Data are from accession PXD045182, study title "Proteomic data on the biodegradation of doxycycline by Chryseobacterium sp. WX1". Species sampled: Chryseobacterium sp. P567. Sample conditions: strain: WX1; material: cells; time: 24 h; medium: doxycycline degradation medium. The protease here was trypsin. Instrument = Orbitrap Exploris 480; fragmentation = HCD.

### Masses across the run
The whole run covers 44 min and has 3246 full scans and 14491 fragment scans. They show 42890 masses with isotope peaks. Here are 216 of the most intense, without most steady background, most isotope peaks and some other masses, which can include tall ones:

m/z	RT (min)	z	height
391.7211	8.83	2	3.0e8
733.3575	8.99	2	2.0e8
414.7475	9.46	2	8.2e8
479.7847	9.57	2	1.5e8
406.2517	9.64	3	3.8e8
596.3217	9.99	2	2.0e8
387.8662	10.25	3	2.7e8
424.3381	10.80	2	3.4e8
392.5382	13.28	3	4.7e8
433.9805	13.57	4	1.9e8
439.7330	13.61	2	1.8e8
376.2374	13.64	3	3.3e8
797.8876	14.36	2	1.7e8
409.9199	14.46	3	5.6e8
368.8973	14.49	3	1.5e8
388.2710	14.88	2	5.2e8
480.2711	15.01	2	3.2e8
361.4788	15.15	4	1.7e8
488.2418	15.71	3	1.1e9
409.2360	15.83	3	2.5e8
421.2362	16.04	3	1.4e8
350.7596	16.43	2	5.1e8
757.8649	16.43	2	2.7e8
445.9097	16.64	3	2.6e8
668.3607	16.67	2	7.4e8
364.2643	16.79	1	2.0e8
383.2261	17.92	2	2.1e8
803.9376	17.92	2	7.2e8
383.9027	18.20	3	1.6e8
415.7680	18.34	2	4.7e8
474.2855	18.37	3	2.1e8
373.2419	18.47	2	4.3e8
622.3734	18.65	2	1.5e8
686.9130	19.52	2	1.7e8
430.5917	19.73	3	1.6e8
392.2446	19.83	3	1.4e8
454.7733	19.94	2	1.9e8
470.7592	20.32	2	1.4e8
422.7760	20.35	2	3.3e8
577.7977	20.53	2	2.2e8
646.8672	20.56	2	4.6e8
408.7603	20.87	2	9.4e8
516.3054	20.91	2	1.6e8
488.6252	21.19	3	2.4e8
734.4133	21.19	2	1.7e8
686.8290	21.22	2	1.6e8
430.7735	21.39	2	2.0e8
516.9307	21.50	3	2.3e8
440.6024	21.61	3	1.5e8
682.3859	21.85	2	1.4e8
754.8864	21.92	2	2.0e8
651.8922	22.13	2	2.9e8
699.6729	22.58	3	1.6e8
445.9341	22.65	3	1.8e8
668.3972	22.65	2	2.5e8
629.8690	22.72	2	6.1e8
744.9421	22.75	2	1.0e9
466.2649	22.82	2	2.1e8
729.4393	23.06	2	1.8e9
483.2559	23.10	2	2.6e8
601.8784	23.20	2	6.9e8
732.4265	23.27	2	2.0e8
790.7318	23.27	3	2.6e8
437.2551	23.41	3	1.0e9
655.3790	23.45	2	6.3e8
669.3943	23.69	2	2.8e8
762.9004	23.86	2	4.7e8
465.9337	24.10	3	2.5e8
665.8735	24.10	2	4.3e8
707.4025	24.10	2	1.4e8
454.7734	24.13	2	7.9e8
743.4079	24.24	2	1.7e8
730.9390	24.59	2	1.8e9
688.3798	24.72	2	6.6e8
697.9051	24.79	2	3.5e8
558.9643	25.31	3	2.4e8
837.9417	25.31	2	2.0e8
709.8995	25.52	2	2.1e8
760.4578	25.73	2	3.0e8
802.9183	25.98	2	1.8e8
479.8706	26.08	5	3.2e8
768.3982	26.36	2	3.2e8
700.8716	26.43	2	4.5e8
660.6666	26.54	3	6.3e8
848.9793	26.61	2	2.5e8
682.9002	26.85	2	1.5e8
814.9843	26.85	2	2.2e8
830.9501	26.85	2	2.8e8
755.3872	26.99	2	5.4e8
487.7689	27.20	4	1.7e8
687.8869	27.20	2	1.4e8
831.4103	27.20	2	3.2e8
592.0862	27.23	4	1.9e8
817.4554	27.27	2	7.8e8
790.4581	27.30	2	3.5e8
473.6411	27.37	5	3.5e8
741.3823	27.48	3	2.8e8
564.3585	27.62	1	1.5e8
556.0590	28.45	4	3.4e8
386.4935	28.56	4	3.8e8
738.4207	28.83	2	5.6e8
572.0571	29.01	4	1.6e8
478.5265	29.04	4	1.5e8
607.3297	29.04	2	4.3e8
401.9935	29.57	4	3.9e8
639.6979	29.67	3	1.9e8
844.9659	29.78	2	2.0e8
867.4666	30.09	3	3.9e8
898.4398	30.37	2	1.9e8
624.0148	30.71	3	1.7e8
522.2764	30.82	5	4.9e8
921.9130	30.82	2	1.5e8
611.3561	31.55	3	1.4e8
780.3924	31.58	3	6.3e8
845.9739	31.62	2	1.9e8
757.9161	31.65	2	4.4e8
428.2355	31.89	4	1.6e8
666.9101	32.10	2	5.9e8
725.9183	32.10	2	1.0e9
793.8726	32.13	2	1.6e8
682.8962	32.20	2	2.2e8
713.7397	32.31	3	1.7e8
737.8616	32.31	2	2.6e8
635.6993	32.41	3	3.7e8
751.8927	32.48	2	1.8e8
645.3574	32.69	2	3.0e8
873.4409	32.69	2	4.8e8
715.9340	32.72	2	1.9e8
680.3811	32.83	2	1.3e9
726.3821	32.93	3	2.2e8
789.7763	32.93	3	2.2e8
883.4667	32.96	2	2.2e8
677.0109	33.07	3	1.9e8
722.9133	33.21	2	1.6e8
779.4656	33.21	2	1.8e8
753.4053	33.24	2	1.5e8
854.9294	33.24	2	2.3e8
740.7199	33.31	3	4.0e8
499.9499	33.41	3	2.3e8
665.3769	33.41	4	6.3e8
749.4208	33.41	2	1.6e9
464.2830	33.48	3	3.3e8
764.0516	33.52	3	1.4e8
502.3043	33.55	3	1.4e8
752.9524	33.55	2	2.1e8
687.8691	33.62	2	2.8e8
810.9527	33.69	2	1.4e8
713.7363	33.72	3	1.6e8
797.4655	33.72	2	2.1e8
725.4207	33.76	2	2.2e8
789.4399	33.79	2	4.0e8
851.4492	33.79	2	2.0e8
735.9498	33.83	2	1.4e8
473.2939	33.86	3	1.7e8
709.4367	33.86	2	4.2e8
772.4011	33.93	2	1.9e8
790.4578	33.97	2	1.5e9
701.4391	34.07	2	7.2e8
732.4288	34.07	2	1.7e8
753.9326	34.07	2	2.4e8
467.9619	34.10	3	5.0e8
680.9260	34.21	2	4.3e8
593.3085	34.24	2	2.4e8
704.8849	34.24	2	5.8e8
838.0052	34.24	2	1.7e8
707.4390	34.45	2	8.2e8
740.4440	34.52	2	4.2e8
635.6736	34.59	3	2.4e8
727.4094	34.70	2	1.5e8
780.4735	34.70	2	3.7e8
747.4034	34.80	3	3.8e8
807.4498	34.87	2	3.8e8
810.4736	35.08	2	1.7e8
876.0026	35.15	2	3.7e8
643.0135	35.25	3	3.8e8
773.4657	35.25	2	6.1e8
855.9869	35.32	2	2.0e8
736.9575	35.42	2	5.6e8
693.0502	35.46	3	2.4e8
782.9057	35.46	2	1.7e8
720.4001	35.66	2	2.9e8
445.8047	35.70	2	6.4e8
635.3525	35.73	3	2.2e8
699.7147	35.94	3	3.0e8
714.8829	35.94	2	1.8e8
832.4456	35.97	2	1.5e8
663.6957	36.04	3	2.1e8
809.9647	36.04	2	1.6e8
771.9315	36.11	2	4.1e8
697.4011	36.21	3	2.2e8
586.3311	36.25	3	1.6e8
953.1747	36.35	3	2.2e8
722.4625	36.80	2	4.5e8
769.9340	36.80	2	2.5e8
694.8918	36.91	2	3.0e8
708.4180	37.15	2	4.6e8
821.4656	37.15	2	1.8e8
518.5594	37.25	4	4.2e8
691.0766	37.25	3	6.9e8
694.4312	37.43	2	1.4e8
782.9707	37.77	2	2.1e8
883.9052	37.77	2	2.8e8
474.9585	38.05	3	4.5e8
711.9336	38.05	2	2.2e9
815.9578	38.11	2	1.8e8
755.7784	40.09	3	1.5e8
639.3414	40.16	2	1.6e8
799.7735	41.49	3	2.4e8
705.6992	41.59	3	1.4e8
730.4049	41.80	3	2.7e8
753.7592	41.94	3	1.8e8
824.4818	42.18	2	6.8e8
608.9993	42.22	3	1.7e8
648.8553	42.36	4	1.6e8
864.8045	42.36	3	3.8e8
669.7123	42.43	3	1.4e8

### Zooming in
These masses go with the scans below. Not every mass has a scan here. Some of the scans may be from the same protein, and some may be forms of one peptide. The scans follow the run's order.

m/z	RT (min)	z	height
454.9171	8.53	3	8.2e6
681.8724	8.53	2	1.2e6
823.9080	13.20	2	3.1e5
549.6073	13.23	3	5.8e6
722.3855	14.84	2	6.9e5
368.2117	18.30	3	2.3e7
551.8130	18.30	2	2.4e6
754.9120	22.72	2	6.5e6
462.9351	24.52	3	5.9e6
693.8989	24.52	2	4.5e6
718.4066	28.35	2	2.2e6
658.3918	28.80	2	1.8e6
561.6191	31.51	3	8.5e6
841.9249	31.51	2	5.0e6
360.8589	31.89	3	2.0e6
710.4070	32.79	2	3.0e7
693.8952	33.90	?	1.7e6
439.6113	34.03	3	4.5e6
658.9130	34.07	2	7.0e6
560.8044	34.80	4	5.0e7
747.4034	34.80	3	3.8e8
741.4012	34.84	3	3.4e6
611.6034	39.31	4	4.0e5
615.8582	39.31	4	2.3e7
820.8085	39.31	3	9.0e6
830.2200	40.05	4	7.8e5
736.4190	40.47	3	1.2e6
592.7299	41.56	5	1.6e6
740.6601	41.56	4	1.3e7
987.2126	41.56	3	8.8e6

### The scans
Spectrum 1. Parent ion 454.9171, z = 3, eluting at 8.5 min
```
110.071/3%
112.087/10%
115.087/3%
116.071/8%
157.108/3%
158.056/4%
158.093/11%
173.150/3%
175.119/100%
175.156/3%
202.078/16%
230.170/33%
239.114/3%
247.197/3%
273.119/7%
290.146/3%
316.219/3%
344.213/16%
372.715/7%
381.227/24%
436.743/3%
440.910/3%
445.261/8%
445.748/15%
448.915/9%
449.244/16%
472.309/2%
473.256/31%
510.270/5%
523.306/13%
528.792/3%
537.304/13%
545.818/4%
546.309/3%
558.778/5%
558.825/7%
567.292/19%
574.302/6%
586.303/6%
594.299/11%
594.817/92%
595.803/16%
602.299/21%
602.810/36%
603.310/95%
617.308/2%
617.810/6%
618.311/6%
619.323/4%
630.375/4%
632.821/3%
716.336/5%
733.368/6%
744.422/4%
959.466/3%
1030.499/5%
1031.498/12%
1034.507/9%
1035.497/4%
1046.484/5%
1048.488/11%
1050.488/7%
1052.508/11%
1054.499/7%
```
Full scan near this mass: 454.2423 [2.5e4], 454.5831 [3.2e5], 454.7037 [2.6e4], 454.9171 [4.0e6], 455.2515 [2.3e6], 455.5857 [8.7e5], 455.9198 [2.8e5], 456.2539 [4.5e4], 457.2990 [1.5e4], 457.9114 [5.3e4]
Assigned peaks: [(112.087, "imm R-NH3"), (157.108, "y1-H2O"), (158.093, "y1-NH3"), (175.119, "y1"), (230.170, "tag ion"), (273.119, "y2-NH3"), (290.146, "y2"), (316.219, "a1"), (344.213, "b1"), (372.715, "y4-NH3 2+"), (381.227, "y4 2+"), (436.743, "y5-H2O 2+"), (445.261, "a2"), (445.748, "y5 2+"), (448.915, "precursor-H2O 3+"), (449.244, "precursor-NH3 3+"), (472.309, "internal NK[TMT6plex]"), (473.256, "b2"), (510.270, "y6 2+"), (528.792, "b5-NH3 2+"), (537.304, "b5 2+"), (574.302, "a3"), (586.303, "b6-NH3 2+"), (594.817, "b6 2+"), (602.299, "b3"), (630.375, "y3-NH3"), (716.336, "b4"), (744.422, "y4-NH3")]
What it could be: {"[TMT6plex]-NEENK[TMT6plex]DR": "99%"}
Source protein: Ferric siderophore ABC transporter substrate-binding protein (EU348_18870, A0A411DS07, Chryseobacterium indologenes)

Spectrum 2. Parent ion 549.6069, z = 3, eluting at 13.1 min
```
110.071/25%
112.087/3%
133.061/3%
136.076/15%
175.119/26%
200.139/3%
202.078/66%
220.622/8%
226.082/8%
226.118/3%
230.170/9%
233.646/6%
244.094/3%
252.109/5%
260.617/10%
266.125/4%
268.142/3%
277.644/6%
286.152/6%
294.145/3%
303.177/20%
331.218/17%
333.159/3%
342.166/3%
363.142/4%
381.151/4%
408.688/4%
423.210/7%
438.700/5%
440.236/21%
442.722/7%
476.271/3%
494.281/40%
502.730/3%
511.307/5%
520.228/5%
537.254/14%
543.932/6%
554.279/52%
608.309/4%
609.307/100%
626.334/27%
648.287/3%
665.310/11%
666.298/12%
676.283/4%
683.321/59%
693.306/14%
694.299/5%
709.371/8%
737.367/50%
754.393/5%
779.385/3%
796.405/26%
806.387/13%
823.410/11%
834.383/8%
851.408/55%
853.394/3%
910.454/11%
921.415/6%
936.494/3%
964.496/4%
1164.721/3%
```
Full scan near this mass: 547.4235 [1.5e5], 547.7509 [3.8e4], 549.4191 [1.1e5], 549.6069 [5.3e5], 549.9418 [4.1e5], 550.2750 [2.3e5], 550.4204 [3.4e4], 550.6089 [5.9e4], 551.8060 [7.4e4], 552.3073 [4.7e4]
Assigned peaks: [(110.071, "imm H"), (112.087, "imm R-NH3"), (136.076, "imm Y"), (175.119, "y1"), (220.622, "y3 2+"), (230.170, "tag ion"), (244.094, "internal DQ"), (252.109, "internal NH"), (266.125, "internal HQ"), (277.644, "y4 2+"), (286.152, "y2-NH3"), (303.177, "y2"), (331.218, "b1"), (333.159, "y5-H2O 2+"), (342.166, "y5 2+"), (363.142, "internal ENH-H2O"), (381.151, "internal ENH"), (423.210, "y3-NH3"), (440.236, "y3"), (476.271, "b2-H2O"), (494.281, "b2"), (537.254, "y4-NH3"), (543.932, "precursor-NH3 3+"), (554.279, "y4"), (609.307, "b3"), (665.310, "y5-H2O"), (666.298, "y5-NH3"), (683.321, "y5"), (709.371, "a4"), (737.367, "b4"), (779.385, "y6-NH3"), (796.405, "y6"), (823.410, "a5"), (834.383, "b5-NH3"), (851.408, "b5"), (910.454, "y7"), (936.494, "a6"), (964.496, "b6")]
What it could be: {"[TMT6plex]-TYDQNLENHQR": "99%"}
Source protein: J domain-containing protein (EU348_08145, A0A411DLH1, Chryseobacterium indologenes)

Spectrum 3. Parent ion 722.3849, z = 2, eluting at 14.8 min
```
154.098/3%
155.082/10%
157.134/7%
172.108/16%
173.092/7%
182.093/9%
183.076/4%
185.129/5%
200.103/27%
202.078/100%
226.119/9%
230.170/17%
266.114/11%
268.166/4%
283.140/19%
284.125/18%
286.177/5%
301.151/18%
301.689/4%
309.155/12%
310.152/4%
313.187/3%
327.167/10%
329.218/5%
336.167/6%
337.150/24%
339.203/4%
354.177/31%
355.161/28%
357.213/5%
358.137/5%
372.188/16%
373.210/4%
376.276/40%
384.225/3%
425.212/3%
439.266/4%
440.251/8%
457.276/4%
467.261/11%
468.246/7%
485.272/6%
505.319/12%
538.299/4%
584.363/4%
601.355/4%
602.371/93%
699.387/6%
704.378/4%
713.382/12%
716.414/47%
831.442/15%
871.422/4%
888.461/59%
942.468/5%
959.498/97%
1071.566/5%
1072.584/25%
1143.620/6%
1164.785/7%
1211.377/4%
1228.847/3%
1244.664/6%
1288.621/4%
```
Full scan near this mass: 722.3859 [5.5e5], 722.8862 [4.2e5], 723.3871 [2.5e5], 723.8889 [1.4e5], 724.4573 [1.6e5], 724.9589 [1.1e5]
Assigned peaks: [(155.082, "internal AT-H2O"), (157.134, "internal AI-CO"), (172.108, "a2"), (173.092, "internal AT"), (182.093, "b2-H2O"), (183.076, "b2-NH3"), (185.129, "internal AI"), (200.103, "b2"), (230.170, "tag ion"), (268.166, "internal TAI-H2O"), (283.140, "b3-H2O"), (284.125, "b3-NH3"), (286.177, "internal TAI"), (301.151, "b3"), (313.187, "internal AIAG"), (354.177, "b4-H2O"), (355.161, "b4-NH3"), (357.213, "internal ATAI"), (358.137, "internal AGDN"), (372.188, "b4"), (376.276, "y1"), (457.276, "a5"), (467.261, "b5-H2O"), (468.246, "b5-NH3"), (485.272, "b5"), (505.319, "y2"), (538.299, "b6-H2O"), (584.363, "y3-H2O"), (602.371, "y3"), (699.387, "y4-NH3"), (713.382, "precursor-H2O 2+"), (716.414, "y4"), (831.442, "y5"), (888.461, "y6"), (942.468, "y7-NH3"), (959.498, "y7"), (1072.584, "y8"), (1143.620, "y9"), (1244.664, "y10")]
What it could be: {"QATAIAGDNPEK[TMT6plex]": "99%"}
Source protein: a variant or close relative of Multifunctional fusion protein (secD, A0A411DM27, Chryseobacterium indologenes)

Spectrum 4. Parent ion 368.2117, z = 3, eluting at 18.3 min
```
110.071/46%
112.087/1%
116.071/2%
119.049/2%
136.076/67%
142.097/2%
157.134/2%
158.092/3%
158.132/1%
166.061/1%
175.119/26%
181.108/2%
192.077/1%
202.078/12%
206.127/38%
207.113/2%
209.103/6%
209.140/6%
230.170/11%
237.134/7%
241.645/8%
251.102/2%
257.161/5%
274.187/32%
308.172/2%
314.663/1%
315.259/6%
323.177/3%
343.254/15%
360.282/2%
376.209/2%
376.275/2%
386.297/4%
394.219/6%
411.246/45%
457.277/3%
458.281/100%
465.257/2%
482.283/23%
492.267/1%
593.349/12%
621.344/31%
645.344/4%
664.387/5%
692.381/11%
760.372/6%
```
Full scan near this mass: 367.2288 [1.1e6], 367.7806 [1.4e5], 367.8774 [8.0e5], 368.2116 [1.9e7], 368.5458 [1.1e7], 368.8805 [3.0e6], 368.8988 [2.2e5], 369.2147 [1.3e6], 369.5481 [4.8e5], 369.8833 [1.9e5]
Assigned peaks: [(110.071, "imm H"), (112.087, "imm R-NH3"), (136.076, "imm Y"), (158.092, "y1-NH3"), (175.119, "y1"), (181.108, "internal AH-CO"), (206.127, "y3 2+"), (209.103, "internal AH"), (209.140, "internal HV-CO"), (230.170, "tag ion"), (237.134, "internal HV"), (241.645, "y4 2+"), (257.161, "y2-NH3"), (274.187, "y2"), (308.172, "internal AHV"), (314.663, "y5-NH3 2+"), (315.259, "a1"), (323.177, "y5 2+"), (343.254, "b1"), (394.219, "y3-NH3"), (411.246, "y3"), (458.281, "b2"), (465.257, "y4-NH3"), (482.283, "y4"), (593.349, "a3"), (621.344, "b3"), (645.344, "y5"), (664.387, "a4"), (692.381, "b4"), (760.372, "y6")]
What it could be: {"[TMT6plex]-IDYAHVR": "99%"}
Source protein: Type IX secretion system protein PorQ (porQ, A0A411DTG8, Chryseobacterium indologenes)

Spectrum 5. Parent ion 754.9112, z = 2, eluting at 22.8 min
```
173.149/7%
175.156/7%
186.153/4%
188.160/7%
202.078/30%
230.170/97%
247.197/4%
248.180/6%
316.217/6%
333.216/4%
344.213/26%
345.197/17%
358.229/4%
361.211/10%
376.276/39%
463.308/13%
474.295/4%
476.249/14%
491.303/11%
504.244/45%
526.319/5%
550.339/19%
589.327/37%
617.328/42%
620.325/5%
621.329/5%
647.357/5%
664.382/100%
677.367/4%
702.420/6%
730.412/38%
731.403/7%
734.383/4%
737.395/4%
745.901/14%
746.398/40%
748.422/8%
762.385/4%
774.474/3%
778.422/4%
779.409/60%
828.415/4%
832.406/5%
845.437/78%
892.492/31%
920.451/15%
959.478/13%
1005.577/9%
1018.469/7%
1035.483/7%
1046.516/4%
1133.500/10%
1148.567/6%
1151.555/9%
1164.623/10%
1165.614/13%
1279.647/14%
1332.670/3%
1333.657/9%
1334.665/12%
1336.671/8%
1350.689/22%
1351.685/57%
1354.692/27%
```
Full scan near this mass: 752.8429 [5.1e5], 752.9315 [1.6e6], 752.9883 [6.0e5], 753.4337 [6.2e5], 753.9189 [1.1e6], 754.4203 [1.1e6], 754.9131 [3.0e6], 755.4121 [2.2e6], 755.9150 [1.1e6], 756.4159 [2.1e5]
Assigned peaks: [(230.170, "tag ion"), (316.217, "a1"), (344.213, "b1"), (376.276, "y1"), (463.308, "y2"), (476.249, "a2"), (504.244, "b2"), (550.339, "y3"), (589.327, "a3"), (617.328, "b3"), (647.357, "y4-NH3"), (664.382, "y4"), (702.420, "a4"), (730.412, "b4"), (745.901, "precursor-H2O 2+"), (746.398, "precursor-NH3 2+"), (762.385, "y5-NH3"), (779.409, "y5"), (828.415, "b5-NH3"), (845.437, "b5"), (892.492, "y6"), (959.478, "b6"), (1005.577, "y7"), (1046.516, "b7"), (1165.614, "y8")]
What it could be: {"[TMT6plex]-NC[Carbamidomethyl]ILN[Deamidated]NSSK[TMT6plex]": "99%"}
Source protein: Uncharacterized protein (EG352_04845, A0A4U8VIG1, Chryseobacterium indologenes)

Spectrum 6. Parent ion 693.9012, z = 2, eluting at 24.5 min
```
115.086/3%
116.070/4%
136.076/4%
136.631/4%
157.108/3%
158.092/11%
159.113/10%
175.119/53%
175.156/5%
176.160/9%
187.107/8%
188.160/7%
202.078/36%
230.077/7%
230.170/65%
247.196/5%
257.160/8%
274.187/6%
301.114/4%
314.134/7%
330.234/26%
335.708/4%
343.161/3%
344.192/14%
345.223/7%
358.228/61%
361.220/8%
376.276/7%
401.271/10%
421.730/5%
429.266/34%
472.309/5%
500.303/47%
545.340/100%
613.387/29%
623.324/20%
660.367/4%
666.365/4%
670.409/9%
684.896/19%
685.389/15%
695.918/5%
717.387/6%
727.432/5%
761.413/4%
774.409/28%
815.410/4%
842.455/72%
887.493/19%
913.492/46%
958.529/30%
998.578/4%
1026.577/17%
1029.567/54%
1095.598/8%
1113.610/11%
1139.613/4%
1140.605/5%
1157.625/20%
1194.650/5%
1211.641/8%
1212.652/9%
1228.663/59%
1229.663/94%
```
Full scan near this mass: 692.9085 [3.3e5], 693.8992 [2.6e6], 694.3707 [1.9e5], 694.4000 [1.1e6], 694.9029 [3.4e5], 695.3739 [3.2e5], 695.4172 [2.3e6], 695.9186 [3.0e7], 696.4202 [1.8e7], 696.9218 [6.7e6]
Assigned peaks: [(157.108, "y1-H2O"), (158.092, "y1-NH3"), (159.113, "internal SV-CO"), (175.119, "y1"), (187.107, "internal SV"), (230.077, "internal GGD"), (230.170, "tag ion"), (257.160, "y2-NH3"), (274.187, "y2"), (301.114, "internal GGDA"), (330.234, "a1"), (343.161, "internal LGGD"), (344.192, "y3-NH3"), (358.228, "b1"), (361.220, "y3"), (401.271, "a2"), (429.266, "b2"), (472.309, "a3"), (500.303, "b3"), (545.340, "y5"), (613.387, "b4"), (660.367, "y6"), (670.409, "b5"), (684.896, "precursor-H2O 2+"), (685.389, "precursor-NH3 2+"), (717.387, "y7"), (727.432, "b6"), (774.409, "y8"), (842.455, "b7"), (887.493, "y9"), (913.492, "b8"), (958.529, "y10"), (998.578, "a9"), (1026.577, "b9"), (1029.567, "y11"), (1095.598, "b10-H2O"), (1113.610, "b10")]
What it could be: {"[TMT6plex]-QAALGGDAISVR": "99%"}
Source protein: Type IX secretion system protein PorQ (porQ, A0A411DTG8, Chryseobacterium indologenes)

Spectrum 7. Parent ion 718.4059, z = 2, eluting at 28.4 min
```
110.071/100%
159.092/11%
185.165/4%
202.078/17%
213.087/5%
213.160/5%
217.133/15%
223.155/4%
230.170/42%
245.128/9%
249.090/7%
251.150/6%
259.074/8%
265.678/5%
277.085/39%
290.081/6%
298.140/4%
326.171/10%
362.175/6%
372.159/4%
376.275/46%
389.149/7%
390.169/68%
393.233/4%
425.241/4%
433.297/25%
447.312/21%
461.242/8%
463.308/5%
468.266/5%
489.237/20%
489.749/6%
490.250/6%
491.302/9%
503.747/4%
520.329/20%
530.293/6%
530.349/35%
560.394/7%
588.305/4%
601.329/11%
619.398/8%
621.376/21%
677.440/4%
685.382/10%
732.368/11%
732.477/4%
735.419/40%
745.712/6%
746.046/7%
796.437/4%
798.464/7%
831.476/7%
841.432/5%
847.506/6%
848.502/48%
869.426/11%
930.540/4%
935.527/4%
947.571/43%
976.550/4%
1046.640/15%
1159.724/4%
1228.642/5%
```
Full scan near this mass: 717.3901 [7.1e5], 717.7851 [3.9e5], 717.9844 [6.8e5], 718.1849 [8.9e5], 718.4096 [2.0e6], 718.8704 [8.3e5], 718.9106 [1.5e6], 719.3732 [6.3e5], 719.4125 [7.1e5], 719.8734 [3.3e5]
Assigned peaks: [(185.165, "internal LV-CO"), (213.087, "b2-CH4SO"), (213.160, "internal LV"), (230.170, "tag ion"), (249.090, "a2"), (259.074, "b2-H2O"), (277.085, "b2"), (326.171, "b3-CH4SO"), (362.175, "a3"), (372.159, "b3-H2O"), (376.275, "y1"), (390.169, "b3"), (425.241, "b4-CH4SO"), (433.297, "y2"), (461.242, "a4"), (489.237, "b4"), (520.329, "y3"), (588.305, "b5"), (621.376, "y4"), (735.419, "y5"), (831.476, "y6-NH3"), (848.502, "y6"), (930.540, "y7-NH3"), (947.571, "y7"), (1046.640, "y8"), (1159.724, "y9")]
What it could be: {"M[Oxidation]ELVVLNTSGK[TMT6plex]": "99%"}
Source protein: Large ribosomal subunit protein uL4 (rplD, A0A1Z3W7D2, Chryseobacterium indologenes)

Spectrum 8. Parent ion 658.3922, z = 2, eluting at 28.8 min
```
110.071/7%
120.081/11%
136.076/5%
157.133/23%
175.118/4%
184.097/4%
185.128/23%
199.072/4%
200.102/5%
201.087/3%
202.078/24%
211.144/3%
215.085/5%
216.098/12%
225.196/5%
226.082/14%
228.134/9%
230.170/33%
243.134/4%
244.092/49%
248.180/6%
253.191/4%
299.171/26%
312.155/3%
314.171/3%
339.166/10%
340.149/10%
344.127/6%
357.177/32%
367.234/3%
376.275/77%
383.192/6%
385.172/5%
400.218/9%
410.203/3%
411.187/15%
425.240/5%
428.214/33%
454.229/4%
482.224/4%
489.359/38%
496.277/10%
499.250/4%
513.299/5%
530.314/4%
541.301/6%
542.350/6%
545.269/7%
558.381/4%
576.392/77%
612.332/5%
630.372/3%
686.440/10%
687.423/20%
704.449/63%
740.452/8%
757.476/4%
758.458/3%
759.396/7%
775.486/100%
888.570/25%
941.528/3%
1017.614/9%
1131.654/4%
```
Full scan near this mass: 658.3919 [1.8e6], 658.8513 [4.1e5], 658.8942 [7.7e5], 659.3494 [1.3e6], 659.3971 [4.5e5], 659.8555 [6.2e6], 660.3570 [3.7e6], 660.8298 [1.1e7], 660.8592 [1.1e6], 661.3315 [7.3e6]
Assigned peaks: [(157.133, "a2"), (185.128, "b2"), (200.102, "internal AQ"), (216.098, "internal QS"), (226.082, "internal NE-H2O"), (228.134, "internal LN"), (230.170, "tag ion"), (243.134, "internal EL"), (244.092, "internal NE"), (299.171, "b3"), (314.171, "internal ELA"), (339.166, "internal LNE-H2O"), (357.177, "internal LNE"), (376.275, "y1"), (400.218, "a4"), (410.203, "b4-H2O"), (411.187, "b4-NH3"), (428.214, "b4"), (489.359, "y2"), (541.301, "b5"), (558.381, "y3-H2O"), (576.392, "y3"), (612.332, "b6"), (686.440, "y4-H2O"), (687.423, "y4-NH3"), (704.449, "y4"), (757.476, "y5-H2O"), (758.458, "y5-NH3"), (775.486, "y5"), (888.570, "y6"), (1017.614, "y7"), (1131.654, "y8")]
What it could be: {"ALNELAQSIK[TMT6plex]": "99%"}
Source protein: ParB/RepB/Spo0J family partition protein (EU348_16855, A0A411DQX2, Chryseobacterium indologenes)

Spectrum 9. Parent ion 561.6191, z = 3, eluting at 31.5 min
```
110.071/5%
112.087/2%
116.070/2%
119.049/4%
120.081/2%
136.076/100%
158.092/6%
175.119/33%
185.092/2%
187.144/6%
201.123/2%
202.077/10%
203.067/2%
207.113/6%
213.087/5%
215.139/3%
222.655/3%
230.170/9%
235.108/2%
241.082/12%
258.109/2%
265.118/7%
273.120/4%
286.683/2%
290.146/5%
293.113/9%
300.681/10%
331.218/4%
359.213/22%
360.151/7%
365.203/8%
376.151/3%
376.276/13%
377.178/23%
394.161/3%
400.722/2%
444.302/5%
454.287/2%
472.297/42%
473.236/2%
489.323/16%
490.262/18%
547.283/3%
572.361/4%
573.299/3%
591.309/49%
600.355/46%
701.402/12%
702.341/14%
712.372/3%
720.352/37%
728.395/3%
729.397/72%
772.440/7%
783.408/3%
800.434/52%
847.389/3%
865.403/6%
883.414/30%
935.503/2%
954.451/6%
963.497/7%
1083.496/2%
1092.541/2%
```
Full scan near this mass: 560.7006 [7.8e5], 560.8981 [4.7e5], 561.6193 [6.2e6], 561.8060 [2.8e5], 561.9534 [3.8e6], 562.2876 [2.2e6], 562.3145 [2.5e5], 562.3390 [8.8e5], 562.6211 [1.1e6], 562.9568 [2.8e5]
Assigned peaks: [(112.087, "imm R-NH3"), (136.076, "imm Y"), (158.092, "y1-NH3"), (175.119, "y1"), (187.144, "internal TL-CO"), (201.123, "internal LS"), (203.067, "internal SD"), (207.113, "internal AY-CO"), (215.139, "internal TL"), (230.170, "tag ion"), (235.108, "internal AY"), (258.109, "internal QE"), (265.118, "internal YE-CO"), (273.120, "y2-NH3"), (290.146, "y2"), (293.113, "internal YE"), (331.218, "a1"), (359.213, "b1"), (360.151, "y3-NH3"), (376.151, "internal YET-H2O"), (377.178, "y3"), (394.161, "internal YET"), (444.302, "a2"), (454.287, "b2-H2O"), (472.297, "b2"), (473.236, "y4-NH3"), (490.262, "y4"), (572.361, "a3"), (573.299, "y5-H2O"), (591.309, "y5"), (600.355, "b3"), (701.402, "a4"), (702.341, "y6-H2O"), (712.372, "b4-NH3"), (720.352, "y6"), (729.397, "b4"), (772.440, "a5"), (783.408, "b5-NH3"), (800.434, "b5"), (865.403, "y7-H2O"), (883.414, "y7"), (935.503, "a6"), (954.451, "y8"), (963.497, "b6"), (1083.496, "y9"), (1092.541, "b7")]
What it could be: {"[TMT6plex]-EIQEAYETLSDR": "99%"}
Source protein: J domain-containing protein (EU348_08145, A0A411DLH1, Chryseobacterium indologenes)

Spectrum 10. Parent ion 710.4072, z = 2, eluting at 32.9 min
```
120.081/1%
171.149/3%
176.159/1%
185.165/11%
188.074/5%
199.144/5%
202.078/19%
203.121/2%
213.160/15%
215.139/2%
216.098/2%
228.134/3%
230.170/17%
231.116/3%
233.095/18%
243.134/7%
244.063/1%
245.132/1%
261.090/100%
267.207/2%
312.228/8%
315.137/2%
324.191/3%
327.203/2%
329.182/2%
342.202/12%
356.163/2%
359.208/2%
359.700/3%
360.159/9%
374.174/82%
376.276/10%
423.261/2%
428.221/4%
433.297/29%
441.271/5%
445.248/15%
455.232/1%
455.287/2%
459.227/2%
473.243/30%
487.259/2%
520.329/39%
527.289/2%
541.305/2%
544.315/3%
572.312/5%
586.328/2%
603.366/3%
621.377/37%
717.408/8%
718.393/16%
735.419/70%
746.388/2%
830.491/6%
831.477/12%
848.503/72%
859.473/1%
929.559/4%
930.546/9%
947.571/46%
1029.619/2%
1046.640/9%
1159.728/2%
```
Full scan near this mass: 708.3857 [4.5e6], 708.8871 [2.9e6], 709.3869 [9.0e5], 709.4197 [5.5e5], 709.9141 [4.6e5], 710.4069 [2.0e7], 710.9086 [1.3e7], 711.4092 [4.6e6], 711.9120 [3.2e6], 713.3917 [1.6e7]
Relative to scan 7, this peptide measures about 16.00 Da lighter. Shared peaks include that scan's y2, y3, y4, y5, y6, y7, y8 and y9. Shifted by that mass: that scan's b2 to 261.090, b3 to 374.174, b4 to 473.243, b5 to 572.312.
Assigned peaks: [(171.149, "internal VV-CO"), (185.165, "internal LV-CO"), (199.144, "internal VV"), (213.160, "internal LV"), (215.139, "internal EL-CO"), (216.098, "internal NT"), (228.134, "internal LN"), (230.170, "tag ion"), (233.095, "a2"), (243.134, "internal EL"), (261.090, "b2"), (312.228, "internal LVV"), (324.191, "internal ELV-H2O"), (327.203, "internal VLN"), (329.182, "internal LNT"), (342.202, "internal ELV"), (356.163, "b3-H2O"), (359.208, "y5-H2O 2+"), (359.700, "y5-NH3 2+"), (374.174, "b3"), (376.276, "y1"), (433.297, "y2"), (441.271, "internal ELVV"), (445.248, "a4"), (455.232, "b4-H2O"), (473.243, "b4"), (520.329, "y3"), (544.315, "a5"), (572.312, "b5"), (603.366, "y4-H2O"), (621.377, "y4"), (717.408, "y5-H2O"), (718.393, "y5-NH3"), (735.419, "y5"), (830.491, "y6-H2O"), (831.477, "y6-NH3"), (848.503, "y6"), (929.559, "y7-H2O"), (930.546, "y7-NH3"), (947.571, "y7"), (1029.619, "y8-NH3"), (1046.640, "y8"), (1159.728, "y9")]
What it could be: {"MELVVLNTSGK[TMT6plex]": "99%"}
Source protein: Large ribosomal subunit protein uL4 (rplD, A0A1Z3W7D2, Chryseobacterium indologenes)

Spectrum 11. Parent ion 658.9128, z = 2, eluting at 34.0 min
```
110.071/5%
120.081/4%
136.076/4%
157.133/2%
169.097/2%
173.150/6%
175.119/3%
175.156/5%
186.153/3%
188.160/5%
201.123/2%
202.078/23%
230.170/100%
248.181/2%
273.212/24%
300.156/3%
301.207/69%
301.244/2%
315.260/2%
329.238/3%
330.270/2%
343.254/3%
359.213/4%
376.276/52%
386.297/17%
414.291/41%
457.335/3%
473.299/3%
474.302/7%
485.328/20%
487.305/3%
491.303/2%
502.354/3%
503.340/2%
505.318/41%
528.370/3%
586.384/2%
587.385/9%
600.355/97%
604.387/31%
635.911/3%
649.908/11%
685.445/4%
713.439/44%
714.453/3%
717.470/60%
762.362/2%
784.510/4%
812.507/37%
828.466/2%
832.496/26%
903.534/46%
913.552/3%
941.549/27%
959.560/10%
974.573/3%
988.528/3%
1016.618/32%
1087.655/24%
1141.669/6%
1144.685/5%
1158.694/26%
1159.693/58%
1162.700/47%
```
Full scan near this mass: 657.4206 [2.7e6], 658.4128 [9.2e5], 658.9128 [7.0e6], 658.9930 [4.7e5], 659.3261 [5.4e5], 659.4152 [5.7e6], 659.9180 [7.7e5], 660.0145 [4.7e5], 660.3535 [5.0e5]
Assigned peaks: [(230.170, "tag ion"), (273.212, "a1"), (300.156, "internal IAD"), (301.207, "b1"), (376.276, "y1"), (386.297, "a2"), (414.291, "b2"), (457.335, "a3"), (485.328, "b3"), (487.305, "y2-H2O"), (505.318, "y2"), (600.355, "b4"), (604.387, "y3"), (649.908, "precursor-H2O 2+"), (685.445, "a5"), (713.439, "b5"), (717.470, "y4"), (784.510, "a6"), (812.507, "b6"), (832.496, "y5"), (903.534, "y6"), (913.552, "a7"), (941.549, "b7"), (1016.618, "y7")]
What it could be: {"[TMT6plex]-AIADLVEK[TMT6plex]": "98%"}
Source protein: Methionine synthase (EG352_17565, A0A4U8VNU1, Chryseobacterium indologenes)

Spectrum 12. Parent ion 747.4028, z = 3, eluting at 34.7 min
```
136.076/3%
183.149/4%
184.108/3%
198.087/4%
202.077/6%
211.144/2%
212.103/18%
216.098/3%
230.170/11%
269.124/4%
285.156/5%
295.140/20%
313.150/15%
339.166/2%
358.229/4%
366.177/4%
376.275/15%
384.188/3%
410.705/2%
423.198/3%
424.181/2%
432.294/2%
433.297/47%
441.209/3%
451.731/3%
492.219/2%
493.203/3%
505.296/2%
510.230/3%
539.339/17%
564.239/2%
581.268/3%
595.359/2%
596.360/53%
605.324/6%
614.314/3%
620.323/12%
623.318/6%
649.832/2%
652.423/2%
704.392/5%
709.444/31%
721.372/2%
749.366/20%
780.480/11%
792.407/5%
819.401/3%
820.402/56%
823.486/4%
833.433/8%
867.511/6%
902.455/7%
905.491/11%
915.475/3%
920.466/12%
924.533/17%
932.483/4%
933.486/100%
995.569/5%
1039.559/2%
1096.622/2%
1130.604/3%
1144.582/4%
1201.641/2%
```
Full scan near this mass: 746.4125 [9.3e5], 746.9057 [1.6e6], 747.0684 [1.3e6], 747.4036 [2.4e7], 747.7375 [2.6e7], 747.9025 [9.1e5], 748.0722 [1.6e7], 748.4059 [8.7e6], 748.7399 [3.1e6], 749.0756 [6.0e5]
Assigned peaks: [(136.076, "imm Y"), (183.149, "internal LP-CO"), (184.108, "internal PN-CO"), (198.087, "internal NT-H2O"), (211.144, "internal LP"), (212.103, "internal PN"), (216.098, "internal NT"), (230.170, "tag ion"), (295.140, "internal PNT-H2O"), (313.150, "internal PNT"), (358.229, "b1"), (376.275, "y1"), (384.188, "internal PNTA"), (433.297, "y2"), (441.209, "internal PNTAG"), (505.296, "b2"), (596.360, "y3"), (620.323, "b3"), (709.444, "y4"), (721.372, "a4"), (749.366, "b4"), (780.480, "y5"), (792.407, "a5"), (820.402, "b5"), (867.511, "y6"), (905.491, "a6"), (915.475, "b6-H2O"), (924.533, "y7"), (933.486, "b6"), (995.569, "y8"), (1096.622, "y9"), (1144.582, "b8")]
What it could be: {"[TMT6plex]-QFDEALPNTAGSALYGK[TMT6plex]": "99%"}
Source protein: Transporter (EU348_12580, A0A411DNV3, Chryseobacterium indologenes)

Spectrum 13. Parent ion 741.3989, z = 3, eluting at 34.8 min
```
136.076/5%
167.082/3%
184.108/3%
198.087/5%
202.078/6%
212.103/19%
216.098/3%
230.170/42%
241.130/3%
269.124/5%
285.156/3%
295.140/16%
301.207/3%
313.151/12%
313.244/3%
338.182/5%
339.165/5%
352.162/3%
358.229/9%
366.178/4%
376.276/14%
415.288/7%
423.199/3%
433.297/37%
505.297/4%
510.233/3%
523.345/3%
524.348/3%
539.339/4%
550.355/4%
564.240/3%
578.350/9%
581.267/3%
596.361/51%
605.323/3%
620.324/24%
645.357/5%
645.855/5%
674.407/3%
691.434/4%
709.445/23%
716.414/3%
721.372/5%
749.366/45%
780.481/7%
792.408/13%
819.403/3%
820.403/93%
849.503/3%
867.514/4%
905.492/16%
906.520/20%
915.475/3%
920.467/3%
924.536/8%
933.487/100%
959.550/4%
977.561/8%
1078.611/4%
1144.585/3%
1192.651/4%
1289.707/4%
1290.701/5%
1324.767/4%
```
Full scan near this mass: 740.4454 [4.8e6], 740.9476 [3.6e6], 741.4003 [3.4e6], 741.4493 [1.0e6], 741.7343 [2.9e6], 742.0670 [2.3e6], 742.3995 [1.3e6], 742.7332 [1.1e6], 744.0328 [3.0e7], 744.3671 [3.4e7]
Assigned peaks: [(136.076, "imm Y"), (184.108, "internal PN-CO"), (198.087, "internal AGS[Dehydrated]"), (212.103, "internal PN"), (216.098, "internal NT"), (230.170, "tag ion"), (269.124, "internal AGS[Dehydrated]A"), (295.140, "internal PNT-H2O"), (313.151, "internal PNT"), (358.229, "b1"), (376.276, "y1"), (415.288, "y2-H2O"), (433.297, "y2"), (505.297, "b2"), (510.233, "internal PNTAGS[Dehydrated]"), (578.350, "y3-H2O"), (596.361, "y3"), (620.324, "b3"), (645.357, "y11 2+"), (645.855, "y11 2+ M+1"), (691.434, "y4-H2O"), (709.445, "y4"), (721.372, "a4"), (749.366, "b4"), (780.481, "y5"), (792.408, "a5"), (820.403, "b5"), (849.503, "y6"), (905.492, "a6"), (906.520, "y7"), (915.475, "b6-H2O"), (933.487, "b6"), (959.550, "y8-H2O"), (977.561, "y8"), (1078.611, "y9"), (1144.585, "b8"), (1192.651, "y10"), (1289.707, "y11"), (1290.701, "y11 M+1")]
What it could be: {"[TMT6plex]-QFDEALPNTAGS[Dehydrated]ALYGK[TMT6plex]": "40%", "[TMT6plex]-QFDEALPNT[Dehydrated]AGSALYGK[TMT6plex]": "25%"}
The site of the modification is ambiguous.
Source protein: Transporter (EU348_12580, A0A411DNV3, Chryseobacterium indologenes), if the peptide is right

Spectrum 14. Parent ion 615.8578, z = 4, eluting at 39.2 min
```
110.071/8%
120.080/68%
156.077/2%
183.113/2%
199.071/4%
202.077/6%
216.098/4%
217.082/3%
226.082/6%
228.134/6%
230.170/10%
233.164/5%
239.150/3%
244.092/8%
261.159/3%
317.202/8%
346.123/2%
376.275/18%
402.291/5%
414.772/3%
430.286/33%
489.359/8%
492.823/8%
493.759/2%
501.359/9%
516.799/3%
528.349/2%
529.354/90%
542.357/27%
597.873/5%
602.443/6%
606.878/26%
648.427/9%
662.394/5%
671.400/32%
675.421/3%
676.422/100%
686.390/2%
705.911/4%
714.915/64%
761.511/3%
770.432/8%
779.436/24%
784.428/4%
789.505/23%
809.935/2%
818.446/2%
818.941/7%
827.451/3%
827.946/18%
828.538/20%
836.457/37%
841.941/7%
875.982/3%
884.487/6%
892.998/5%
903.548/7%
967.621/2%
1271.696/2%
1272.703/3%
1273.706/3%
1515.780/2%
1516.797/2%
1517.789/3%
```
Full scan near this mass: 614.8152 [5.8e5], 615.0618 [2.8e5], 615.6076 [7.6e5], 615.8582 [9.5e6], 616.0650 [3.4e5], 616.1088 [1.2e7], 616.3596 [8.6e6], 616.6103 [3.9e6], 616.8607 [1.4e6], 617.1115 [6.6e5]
Assigned peaks: [(120.080, "imm F"), (199.071, "internal ES-H2O"), (216.098, "internal NE-CO"), (217.082, "internal ES"), (226.082, "internal NE-H2O"), (228.134, "internal LN"), (230.170, "tag ion"), (233.164, "internal FL-CO"), (244.092, "internal NE"), (261.159, "internal FL"), (317.202, "b1"), (346.123, "internal ESE"), (376.275, "y1"), (402.291, "a2"), (414.772, "y5 2+"), (430.286, "b2"), (489.359, "y2"), (492.823, "y6 2+"), (501.359, "a3"), (529.354, "b3"), (542.357, "y7 2+"), (597.873, "y8-H2O 2+"), (602.443, "y3"), (606.878, "y8 2+"), (648.427, "a4"), (662.394, "y9-H2O 2+"), (671.400, "y9 2+"), (676.422, "b4"), (705.911, "y10-H2O 2+"), (714.915, "y10 2+"), (761.511, "a5"), (770.432, "y11-H2O 2+"), (779.436, "y11 2+"), (789.505, "b5"), (827.451, "y12-H2O 2+"), (827.946, "y12-NH3 2+"), (828.538, "y5"), (836.457, "y12 2+"), (884.487, "y13-NH3 2+"), (892.998, "y13 2+"), (903.548, "b6"), (967.621, "y6-NH3")]
What it could be: {"[TMT6plex]-SLVFLNESEEVRPELIK[TMT6plex]": "99%"}
Source protein: Corrinoid adenosyltransferase (EG352_10155, A0AAD0YVL4, Chryseobacterium indologenes)

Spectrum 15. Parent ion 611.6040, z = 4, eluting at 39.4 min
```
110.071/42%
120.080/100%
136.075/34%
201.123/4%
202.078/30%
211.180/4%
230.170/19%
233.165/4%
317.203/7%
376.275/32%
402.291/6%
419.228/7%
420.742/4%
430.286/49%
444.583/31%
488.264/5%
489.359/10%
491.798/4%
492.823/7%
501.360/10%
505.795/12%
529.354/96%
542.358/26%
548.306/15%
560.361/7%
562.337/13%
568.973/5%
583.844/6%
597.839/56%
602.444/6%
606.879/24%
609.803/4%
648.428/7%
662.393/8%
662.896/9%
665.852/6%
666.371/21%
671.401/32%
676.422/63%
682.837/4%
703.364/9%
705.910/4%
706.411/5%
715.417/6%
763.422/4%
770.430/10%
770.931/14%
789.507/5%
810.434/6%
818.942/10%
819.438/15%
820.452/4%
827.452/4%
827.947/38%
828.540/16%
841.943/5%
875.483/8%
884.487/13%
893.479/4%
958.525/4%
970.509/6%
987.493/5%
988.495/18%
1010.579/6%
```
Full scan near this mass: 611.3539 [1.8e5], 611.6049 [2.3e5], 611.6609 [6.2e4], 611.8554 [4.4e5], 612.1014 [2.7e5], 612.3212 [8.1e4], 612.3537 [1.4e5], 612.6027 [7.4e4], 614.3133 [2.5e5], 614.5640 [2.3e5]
Assigned peaks: [(120.080, "imm F"), (230.170, "tag ion"), (317.203, "b1"), (376.275, "y1"), (402.291, "a2"), (430.286, "b2"), (489.359, "y2"), (492.823, "y6 2+"), (501.360, "a3"), (529.354, "b3"), (542.358, "y7 2+"), (602.444, "y3"), (606.879, "y8 2+"), (648.428, "a4"), (662.393, "y9-H2O 2+"), (662.896, "y9-H2O 2+ M+1"), (671.401, "y9 2+"), (676.422, "b4"), (705.910, "y10-H2O 2+"), (706.411, "y10-H2O 2+ M+1"), (770.430, "y11-H2O 2+"), (770.931, "y11-NH3 2+"), (789.507, "b5"), (818.942, "y12-H2O 2+"), (819.438, "y12-NH3 2+"), (827.947, "y12 2+"), (828.540, "y5"), (875.483, "y13-H2O 2+"), (884.487, "y13 2+")]
What it could be: {"[TMT6plex]-SLVFLN[Ammonia-loss]ESEEVRPELIK[TMT6plex]": "45%"}
Source protein: Corrinoid adenosyltransferase (EG352_10155, A0AAD0YVL4, Chryseobacterium indologenes), if the peptide is right

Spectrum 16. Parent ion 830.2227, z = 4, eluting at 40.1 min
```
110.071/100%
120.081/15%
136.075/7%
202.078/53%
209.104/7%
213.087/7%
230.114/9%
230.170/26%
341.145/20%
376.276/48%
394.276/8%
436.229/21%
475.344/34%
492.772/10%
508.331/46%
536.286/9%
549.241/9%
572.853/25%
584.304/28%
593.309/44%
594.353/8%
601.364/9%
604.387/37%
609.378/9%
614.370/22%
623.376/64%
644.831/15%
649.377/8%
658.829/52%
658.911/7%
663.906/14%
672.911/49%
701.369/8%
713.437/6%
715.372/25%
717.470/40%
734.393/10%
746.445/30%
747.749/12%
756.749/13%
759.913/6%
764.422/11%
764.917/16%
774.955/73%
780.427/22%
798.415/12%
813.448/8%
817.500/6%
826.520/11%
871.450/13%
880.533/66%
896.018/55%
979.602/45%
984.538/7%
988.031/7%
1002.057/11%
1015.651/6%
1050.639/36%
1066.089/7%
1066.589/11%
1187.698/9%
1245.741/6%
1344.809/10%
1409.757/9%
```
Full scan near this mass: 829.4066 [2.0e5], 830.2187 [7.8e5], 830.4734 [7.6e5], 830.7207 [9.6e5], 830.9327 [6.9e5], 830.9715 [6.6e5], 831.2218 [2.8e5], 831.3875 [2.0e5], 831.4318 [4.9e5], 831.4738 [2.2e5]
Assigned peaks: [(110.071, "imm H"), (120.081, "imm F"), (136.075, "imm Y"), (209.104, "internal HA"), (213.087, "internal PN[Deamidated]"), (230.170, "tag ion"), (341.145, "internal PN[Deamidated]Q"), (376.276, "y1"), (394.276, "b3 2+"), (436.229, "internal QHAV"), (475.344, "y2"), (508.331, "b5 2+"), (549.241, "internal PN[Deamidated]QHA"), (572.853, "b6 2+"), (594.353, "y8 2+"), (604.387, "y3"), (614.370, "b7-H2O 2+"), (623.376, "b7 2+"), (649.377, "y9-H2O 2+"), (663.906, "b8-H2O 2+"), (672.911, "b8 2+"), (717.470, "y4"), (746.445, "b9 2+"), (756.749, "b16 3+"), (764.422, "y11 2+"), (764.917, "y11 2+ M+1"), (774.955, "b10 2+"), (780.427, "b17 3+"), (813.448, "b18 3+"), (880.533, "y5"), (896.018, "b12 2+"), (979.602, "y6"), (1002.057, "b14 2+"), (1015.651, "b5"), (1050.639, "y7"), (1066.089, "b15 2+"), (1066.589, "b15 2+ M+1"), (1187.698, "y8"), (1245.741, "b7"), (1344.809, "b8")]
What it could be: {"[TMT6plex]-K[TMT6plex]VTLDETVFGIEPN[Deamidated]QHAVYLEVK[TMT6plex]": "75%", "[TMT6plex]-K[TMT6plex]VTLDETVFGIEPNQ[Deamidated]HAVYLEVK[TMT6plex]": "10%", "[TMT6plex]-K[TMT6plex]VTLDETVFGIEPNQHAVYLEVK[TMT6plex] via the M+1 peak": "10%"}
Source protein: Large ribosomal subunit protein uL4 (rplD, A0A1Z3W7D2, Chryseobacterium indologenes)

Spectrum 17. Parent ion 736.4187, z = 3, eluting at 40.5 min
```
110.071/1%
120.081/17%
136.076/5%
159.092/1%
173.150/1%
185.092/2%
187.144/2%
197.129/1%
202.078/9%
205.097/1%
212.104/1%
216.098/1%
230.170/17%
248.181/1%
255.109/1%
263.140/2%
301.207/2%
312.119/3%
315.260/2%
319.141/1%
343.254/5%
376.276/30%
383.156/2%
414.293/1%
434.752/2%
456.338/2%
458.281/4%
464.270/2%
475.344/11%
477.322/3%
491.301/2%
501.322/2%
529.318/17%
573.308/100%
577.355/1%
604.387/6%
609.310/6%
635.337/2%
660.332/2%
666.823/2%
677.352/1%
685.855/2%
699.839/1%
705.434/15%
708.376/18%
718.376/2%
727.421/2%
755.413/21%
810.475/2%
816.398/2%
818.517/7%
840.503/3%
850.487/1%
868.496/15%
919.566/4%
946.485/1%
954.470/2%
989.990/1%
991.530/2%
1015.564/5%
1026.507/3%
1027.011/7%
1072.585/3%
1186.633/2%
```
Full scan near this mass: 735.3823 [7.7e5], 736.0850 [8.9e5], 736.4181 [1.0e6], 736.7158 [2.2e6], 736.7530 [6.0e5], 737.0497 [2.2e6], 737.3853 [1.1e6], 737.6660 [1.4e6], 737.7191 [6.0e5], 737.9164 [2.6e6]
Assigned peaks: [(120.081, "imm F"), (205.097, "internal FG"), (216.098, "internal NT"), (230.170, "tag ion"), (315.260, "a1"), (319.141, "internal FGN"), (343.254, "b1"), (376.276, "y1"), (414.293, "b2"), (475.344, "y2"), (501.322, "a3"), (529.318, "b3"), (604.387, "y3"), (705.434, "y4"), (727.421, "a5"), (755.413, "b5"), (818.517, "y5"), (840.503, "a6"), (850.487, "b6-H2O"), (868.496, "b6"), (919.566, "y6"), (1015.564, "b7"), (1072.585, "b8"), (1186.633, "b9")]
What it could be: {"[TMT6plex]-LADPEIFGNTTLTEVK[TMT6plex] via the M+1 peak": "50%", "[TMT6plex]-LADPELFGNTTLTEVK[TMT6plex] via the M+1 peak": "50%"}
The sequence fits with Ile and with Leu.
Source protein: Multifunctional fusion protein (secD, A0A411DM27, Chryseobacterium indologenes)

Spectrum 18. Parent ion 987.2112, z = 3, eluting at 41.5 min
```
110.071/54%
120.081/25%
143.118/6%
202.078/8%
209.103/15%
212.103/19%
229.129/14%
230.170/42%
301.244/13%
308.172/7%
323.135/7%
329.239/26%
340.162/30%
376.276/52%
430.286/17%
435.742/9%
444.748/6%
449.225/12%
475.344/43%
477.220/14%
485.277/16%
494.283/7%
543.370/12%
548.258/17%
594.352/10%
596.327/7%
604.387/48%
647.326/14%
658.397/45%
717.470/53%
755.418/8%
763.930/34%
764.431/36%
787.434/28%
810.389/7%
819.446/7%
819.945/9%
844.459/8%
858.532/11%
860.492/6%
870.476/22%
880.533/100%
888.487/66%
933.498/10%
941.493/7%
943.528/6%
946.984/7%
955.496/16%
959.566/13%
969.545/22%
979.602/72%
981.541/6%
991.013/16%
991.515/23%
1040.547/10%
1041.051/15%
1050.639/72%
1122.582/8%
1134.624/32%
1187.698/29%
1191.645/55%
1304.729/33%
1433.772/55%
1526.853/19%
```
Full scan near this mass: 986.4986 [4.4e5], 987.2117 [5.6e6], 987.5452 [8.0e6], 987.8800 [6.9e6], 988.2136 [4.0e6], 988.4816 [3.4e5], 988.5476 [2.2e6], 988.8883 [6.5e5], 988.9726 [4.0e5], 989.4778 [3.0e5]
Assigned peaks: [(110.071, "imm H"), (120.081, "imm F"), (209.103, "internal HA"), (212.103, "internal PN"), (230.170, "tag ion"), (301.244, "a1"), (308.172, "internal HAV"), (329.239, "b1"), (340.162, "internal PNQ"), (376.276, "y1"), (430.286, "b2"), (475.344, "y2"), (477.220, "internal PNQH"), (543.370, "b3"), (548.258, "internal PNQHA"), (594.352, "y8 2+"), (604.387, "y3"), (647.326, "internal PNQHAV"), (658.397, "b4"), (717.470, "y4"), (755.418, "y11-NH3 2+"), (763.930, "y11 2+"), (764.431, "y11 2+ M+1"), (787.434, "b5"), (819.446, "y12-H2O 2+"), (819.945, "y12-NH3 2+"), (860.492, "a6"), (870.476, "b6-H2O"), (880.533, "y5"), (888.487, "b6"), (946.984, "b15-NH3 2+"), (955.496, "b15 2+"), (969.545, "b7-H2O"), (979.602, "y6"), (981.541, "precursor-NH3 3+"), (991.013, "b16 2+"), (991.515, "b16 2+ M+1"), (1040.547, "b17 2+"), (1041.051, "b17 2+ M+1"), (1050.639, "y7"), (1134.624, "b8"), (1187.698, "y8"), (1191.645, "b9"), (1304.729, "b10"), (1433.772, "b11"), (1526.853, "y11")]
What it could be: {"[TMT6plex]-VTLDETVFGIEPNQHAVYLEVK[TMT6plex]": "99%"}
Source protein: Large ribosomal subunit protein uL4 (rplD, A0A1Z3W7D2, Chryseobacterium indologenes)

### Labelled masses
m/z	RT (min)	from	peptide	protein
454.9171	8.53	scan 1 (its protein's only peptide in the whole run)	[TMT6plex]-NEENK[TMT6plex]DR	Ferric siderophore ABC transporter substrate-binding protein (A0A411DS07) (rests on one peptide)
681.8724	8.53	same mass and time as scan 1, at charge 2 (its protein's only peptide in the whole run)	[TMT6plex]-NEENK[TMT6plex]DR	Ferric siderophore ABC transporter substrate-binding protein (A0A411DS07) (rests on one peptide)
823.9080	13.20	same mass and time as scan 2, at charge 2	[TMT6plex]-TYDQNLENHQR	J domain-containing protein (A0A411DLH1)
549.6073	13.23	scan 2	[TMT6plex]-TYDQNLENHQR	J domain-containing protein (A0A411DLH1)
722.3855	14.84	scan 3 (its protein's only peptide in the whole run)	QATAIAGDNPEK[TMT6plex]	a variant or close relative of secD (rests on one peptide)
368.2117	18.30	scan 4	[TMT6plex]-IDYAHVR	porQ
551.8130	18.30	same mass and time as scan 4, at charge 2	[TMT6plex]-IDYAHVR	porQ
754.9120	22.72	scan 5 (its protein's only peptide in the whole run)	[TMT6plex]-NC[Carbamidomethyl]ILN[Deamidated]NSSK[TMT6plex]	Uncharacterized protein (A0A4U8VIG1) (rests on one peptide)
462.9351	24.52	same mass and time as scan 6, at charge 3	[TMT6plex]-QAALGGDAISVR	porQ
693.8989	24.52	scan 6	[TMT6plex]-QAALGGDAISVR	porQ
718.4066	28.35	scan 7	M[Oxidation]ELVVLNTSGK[TMT6plex]	rplD
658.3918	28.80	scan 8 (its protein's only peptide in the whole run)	ALNELAQSIK[TMT6plex]	ParB/RepB/Spo0J family partition protein (A0A411DQX2) (rests on one peptide)
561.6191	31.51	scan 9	[TMT6plex]-EIQEAYETLSDR	J domain-containing protein (A0A411DLH1)
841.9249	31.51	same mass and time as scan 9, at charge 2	[TMT6plex]-EIQEAYETLSDR	J domain-containing protein (A0A411DLH1)
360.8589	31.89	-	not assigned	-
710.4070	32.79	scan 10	MELVVLNTSGK[TMT6plex]	rplD
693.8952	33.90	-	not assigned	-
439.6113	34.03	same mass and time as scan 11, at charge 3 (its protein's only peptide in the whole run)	[TMT6plex]-AIADLVEK[TMT6plex]	Methionine synthase (A0A4U8VNU1) (rests on one peptide)
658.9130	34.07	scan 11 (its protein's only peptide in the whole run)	[TMT6plex]-AIADLVEK[TMT6plex]	Methionine synthase (A0A4U8VNU1) (rests on one peptide)
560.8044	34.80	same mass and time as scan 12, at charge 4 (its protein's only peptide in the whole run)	[TMT6plex]-QFDEALPNTAGSALYGK[TMT6plex]	Transporter (A0A411DNV3) (rests on one peptide)
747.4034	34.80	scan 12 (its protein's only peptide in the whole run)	[TMT6plex]-QFDEALPNTAGSALYGK[TMT6plex]	Transporter (A0A411DNV3) (rests on one peptide)
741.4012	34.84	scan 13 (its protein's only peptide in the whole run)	[TMT6plex]-QFDEALPNTAGS[Dehydrated]ALYGK[TMT6plex] (only a guess)	Transporter (A0A411DNV3), if the peptide is right (rests on one peptide)
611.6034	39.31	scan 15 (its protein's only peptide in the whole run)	[TMT6plex]-SLVFLN[Ammonia-loss]ESEEVRPELIK[TMT6plex] (only a guess)	Corrinoid adenosyltransferase (A0AAD0YVL4), if the peptide is right (rests on one peptide)
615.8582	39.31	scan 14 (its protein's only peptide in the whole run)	[TMT6plex]-SLVFLNESEEVRPELIK[TMT6plex]	Corrinoid adenosyltransferase (A0AAD0YVL4) (rests on one peptide)
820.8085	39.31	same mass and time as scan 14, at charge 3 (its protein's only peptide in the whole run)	[TMT6plex]-SLVFLNESEEVRPELIK[TMT6plex]	Corrinoid adenosyltransferase (A0AAD0YVL4) (rests on one peptide)
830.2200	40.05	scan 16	[TMT6plex]-K[TMT6plex]VTLDETVFGIEPN[Deamidated]QHAVYLEVK[TMT6plex] (modification uncertain)	rplD
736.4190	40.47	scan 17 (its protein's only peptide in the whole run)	[TMT6plex]-LADPEIFGNTTLTEVK[TMT6plex] via the M+1 peak (I or L uncertain)	secD (rests on one peptide)
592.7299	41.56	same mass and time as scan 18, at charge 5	[TMT6plex]-VTLDETVFGIEPNQHAVYLEVK[TMT6plex]	rplD
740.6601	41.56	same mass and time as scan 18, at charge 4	[TMT6plex]-VTLDETVFGIEPNQHAVYLEVK[TMT6plex]	rplD
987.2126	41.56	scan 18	[TMT6plex]-VTLDETVFGIEPNQHAVYLEVK[TMT6plex]	rplD

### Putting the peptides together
- Scans 2 and 9: 2 peptides of J domain-containing protein (EU348_08145, A0A411DLH1, Chryseobacterium indologenes). These scans cover residues 47-58 and 63-73 of its 215 residues.
- Scans 3 and 17: 2 peptides of Multifunctional fusion protein (secD, A0A411DM27, Chryseobacterium indologenes) or of its close relatives.
- Scans 4 and 6: 2 peptides of Type IX secretion system protein PorQ (porQ, A0A411DTG8, Chryseobacterium indologenes). These scans cover residues 36-47 and 302-308 of its 330 residues.
- Scans 7, 10, 16 and 18: 3 peptides of Large ribosomal subunit protein uL4 (rplD, A0A1Z3W7D2, Chryseobacterium indologenes). These scans cover residues 1-11 and 16-38 of its 209 residues.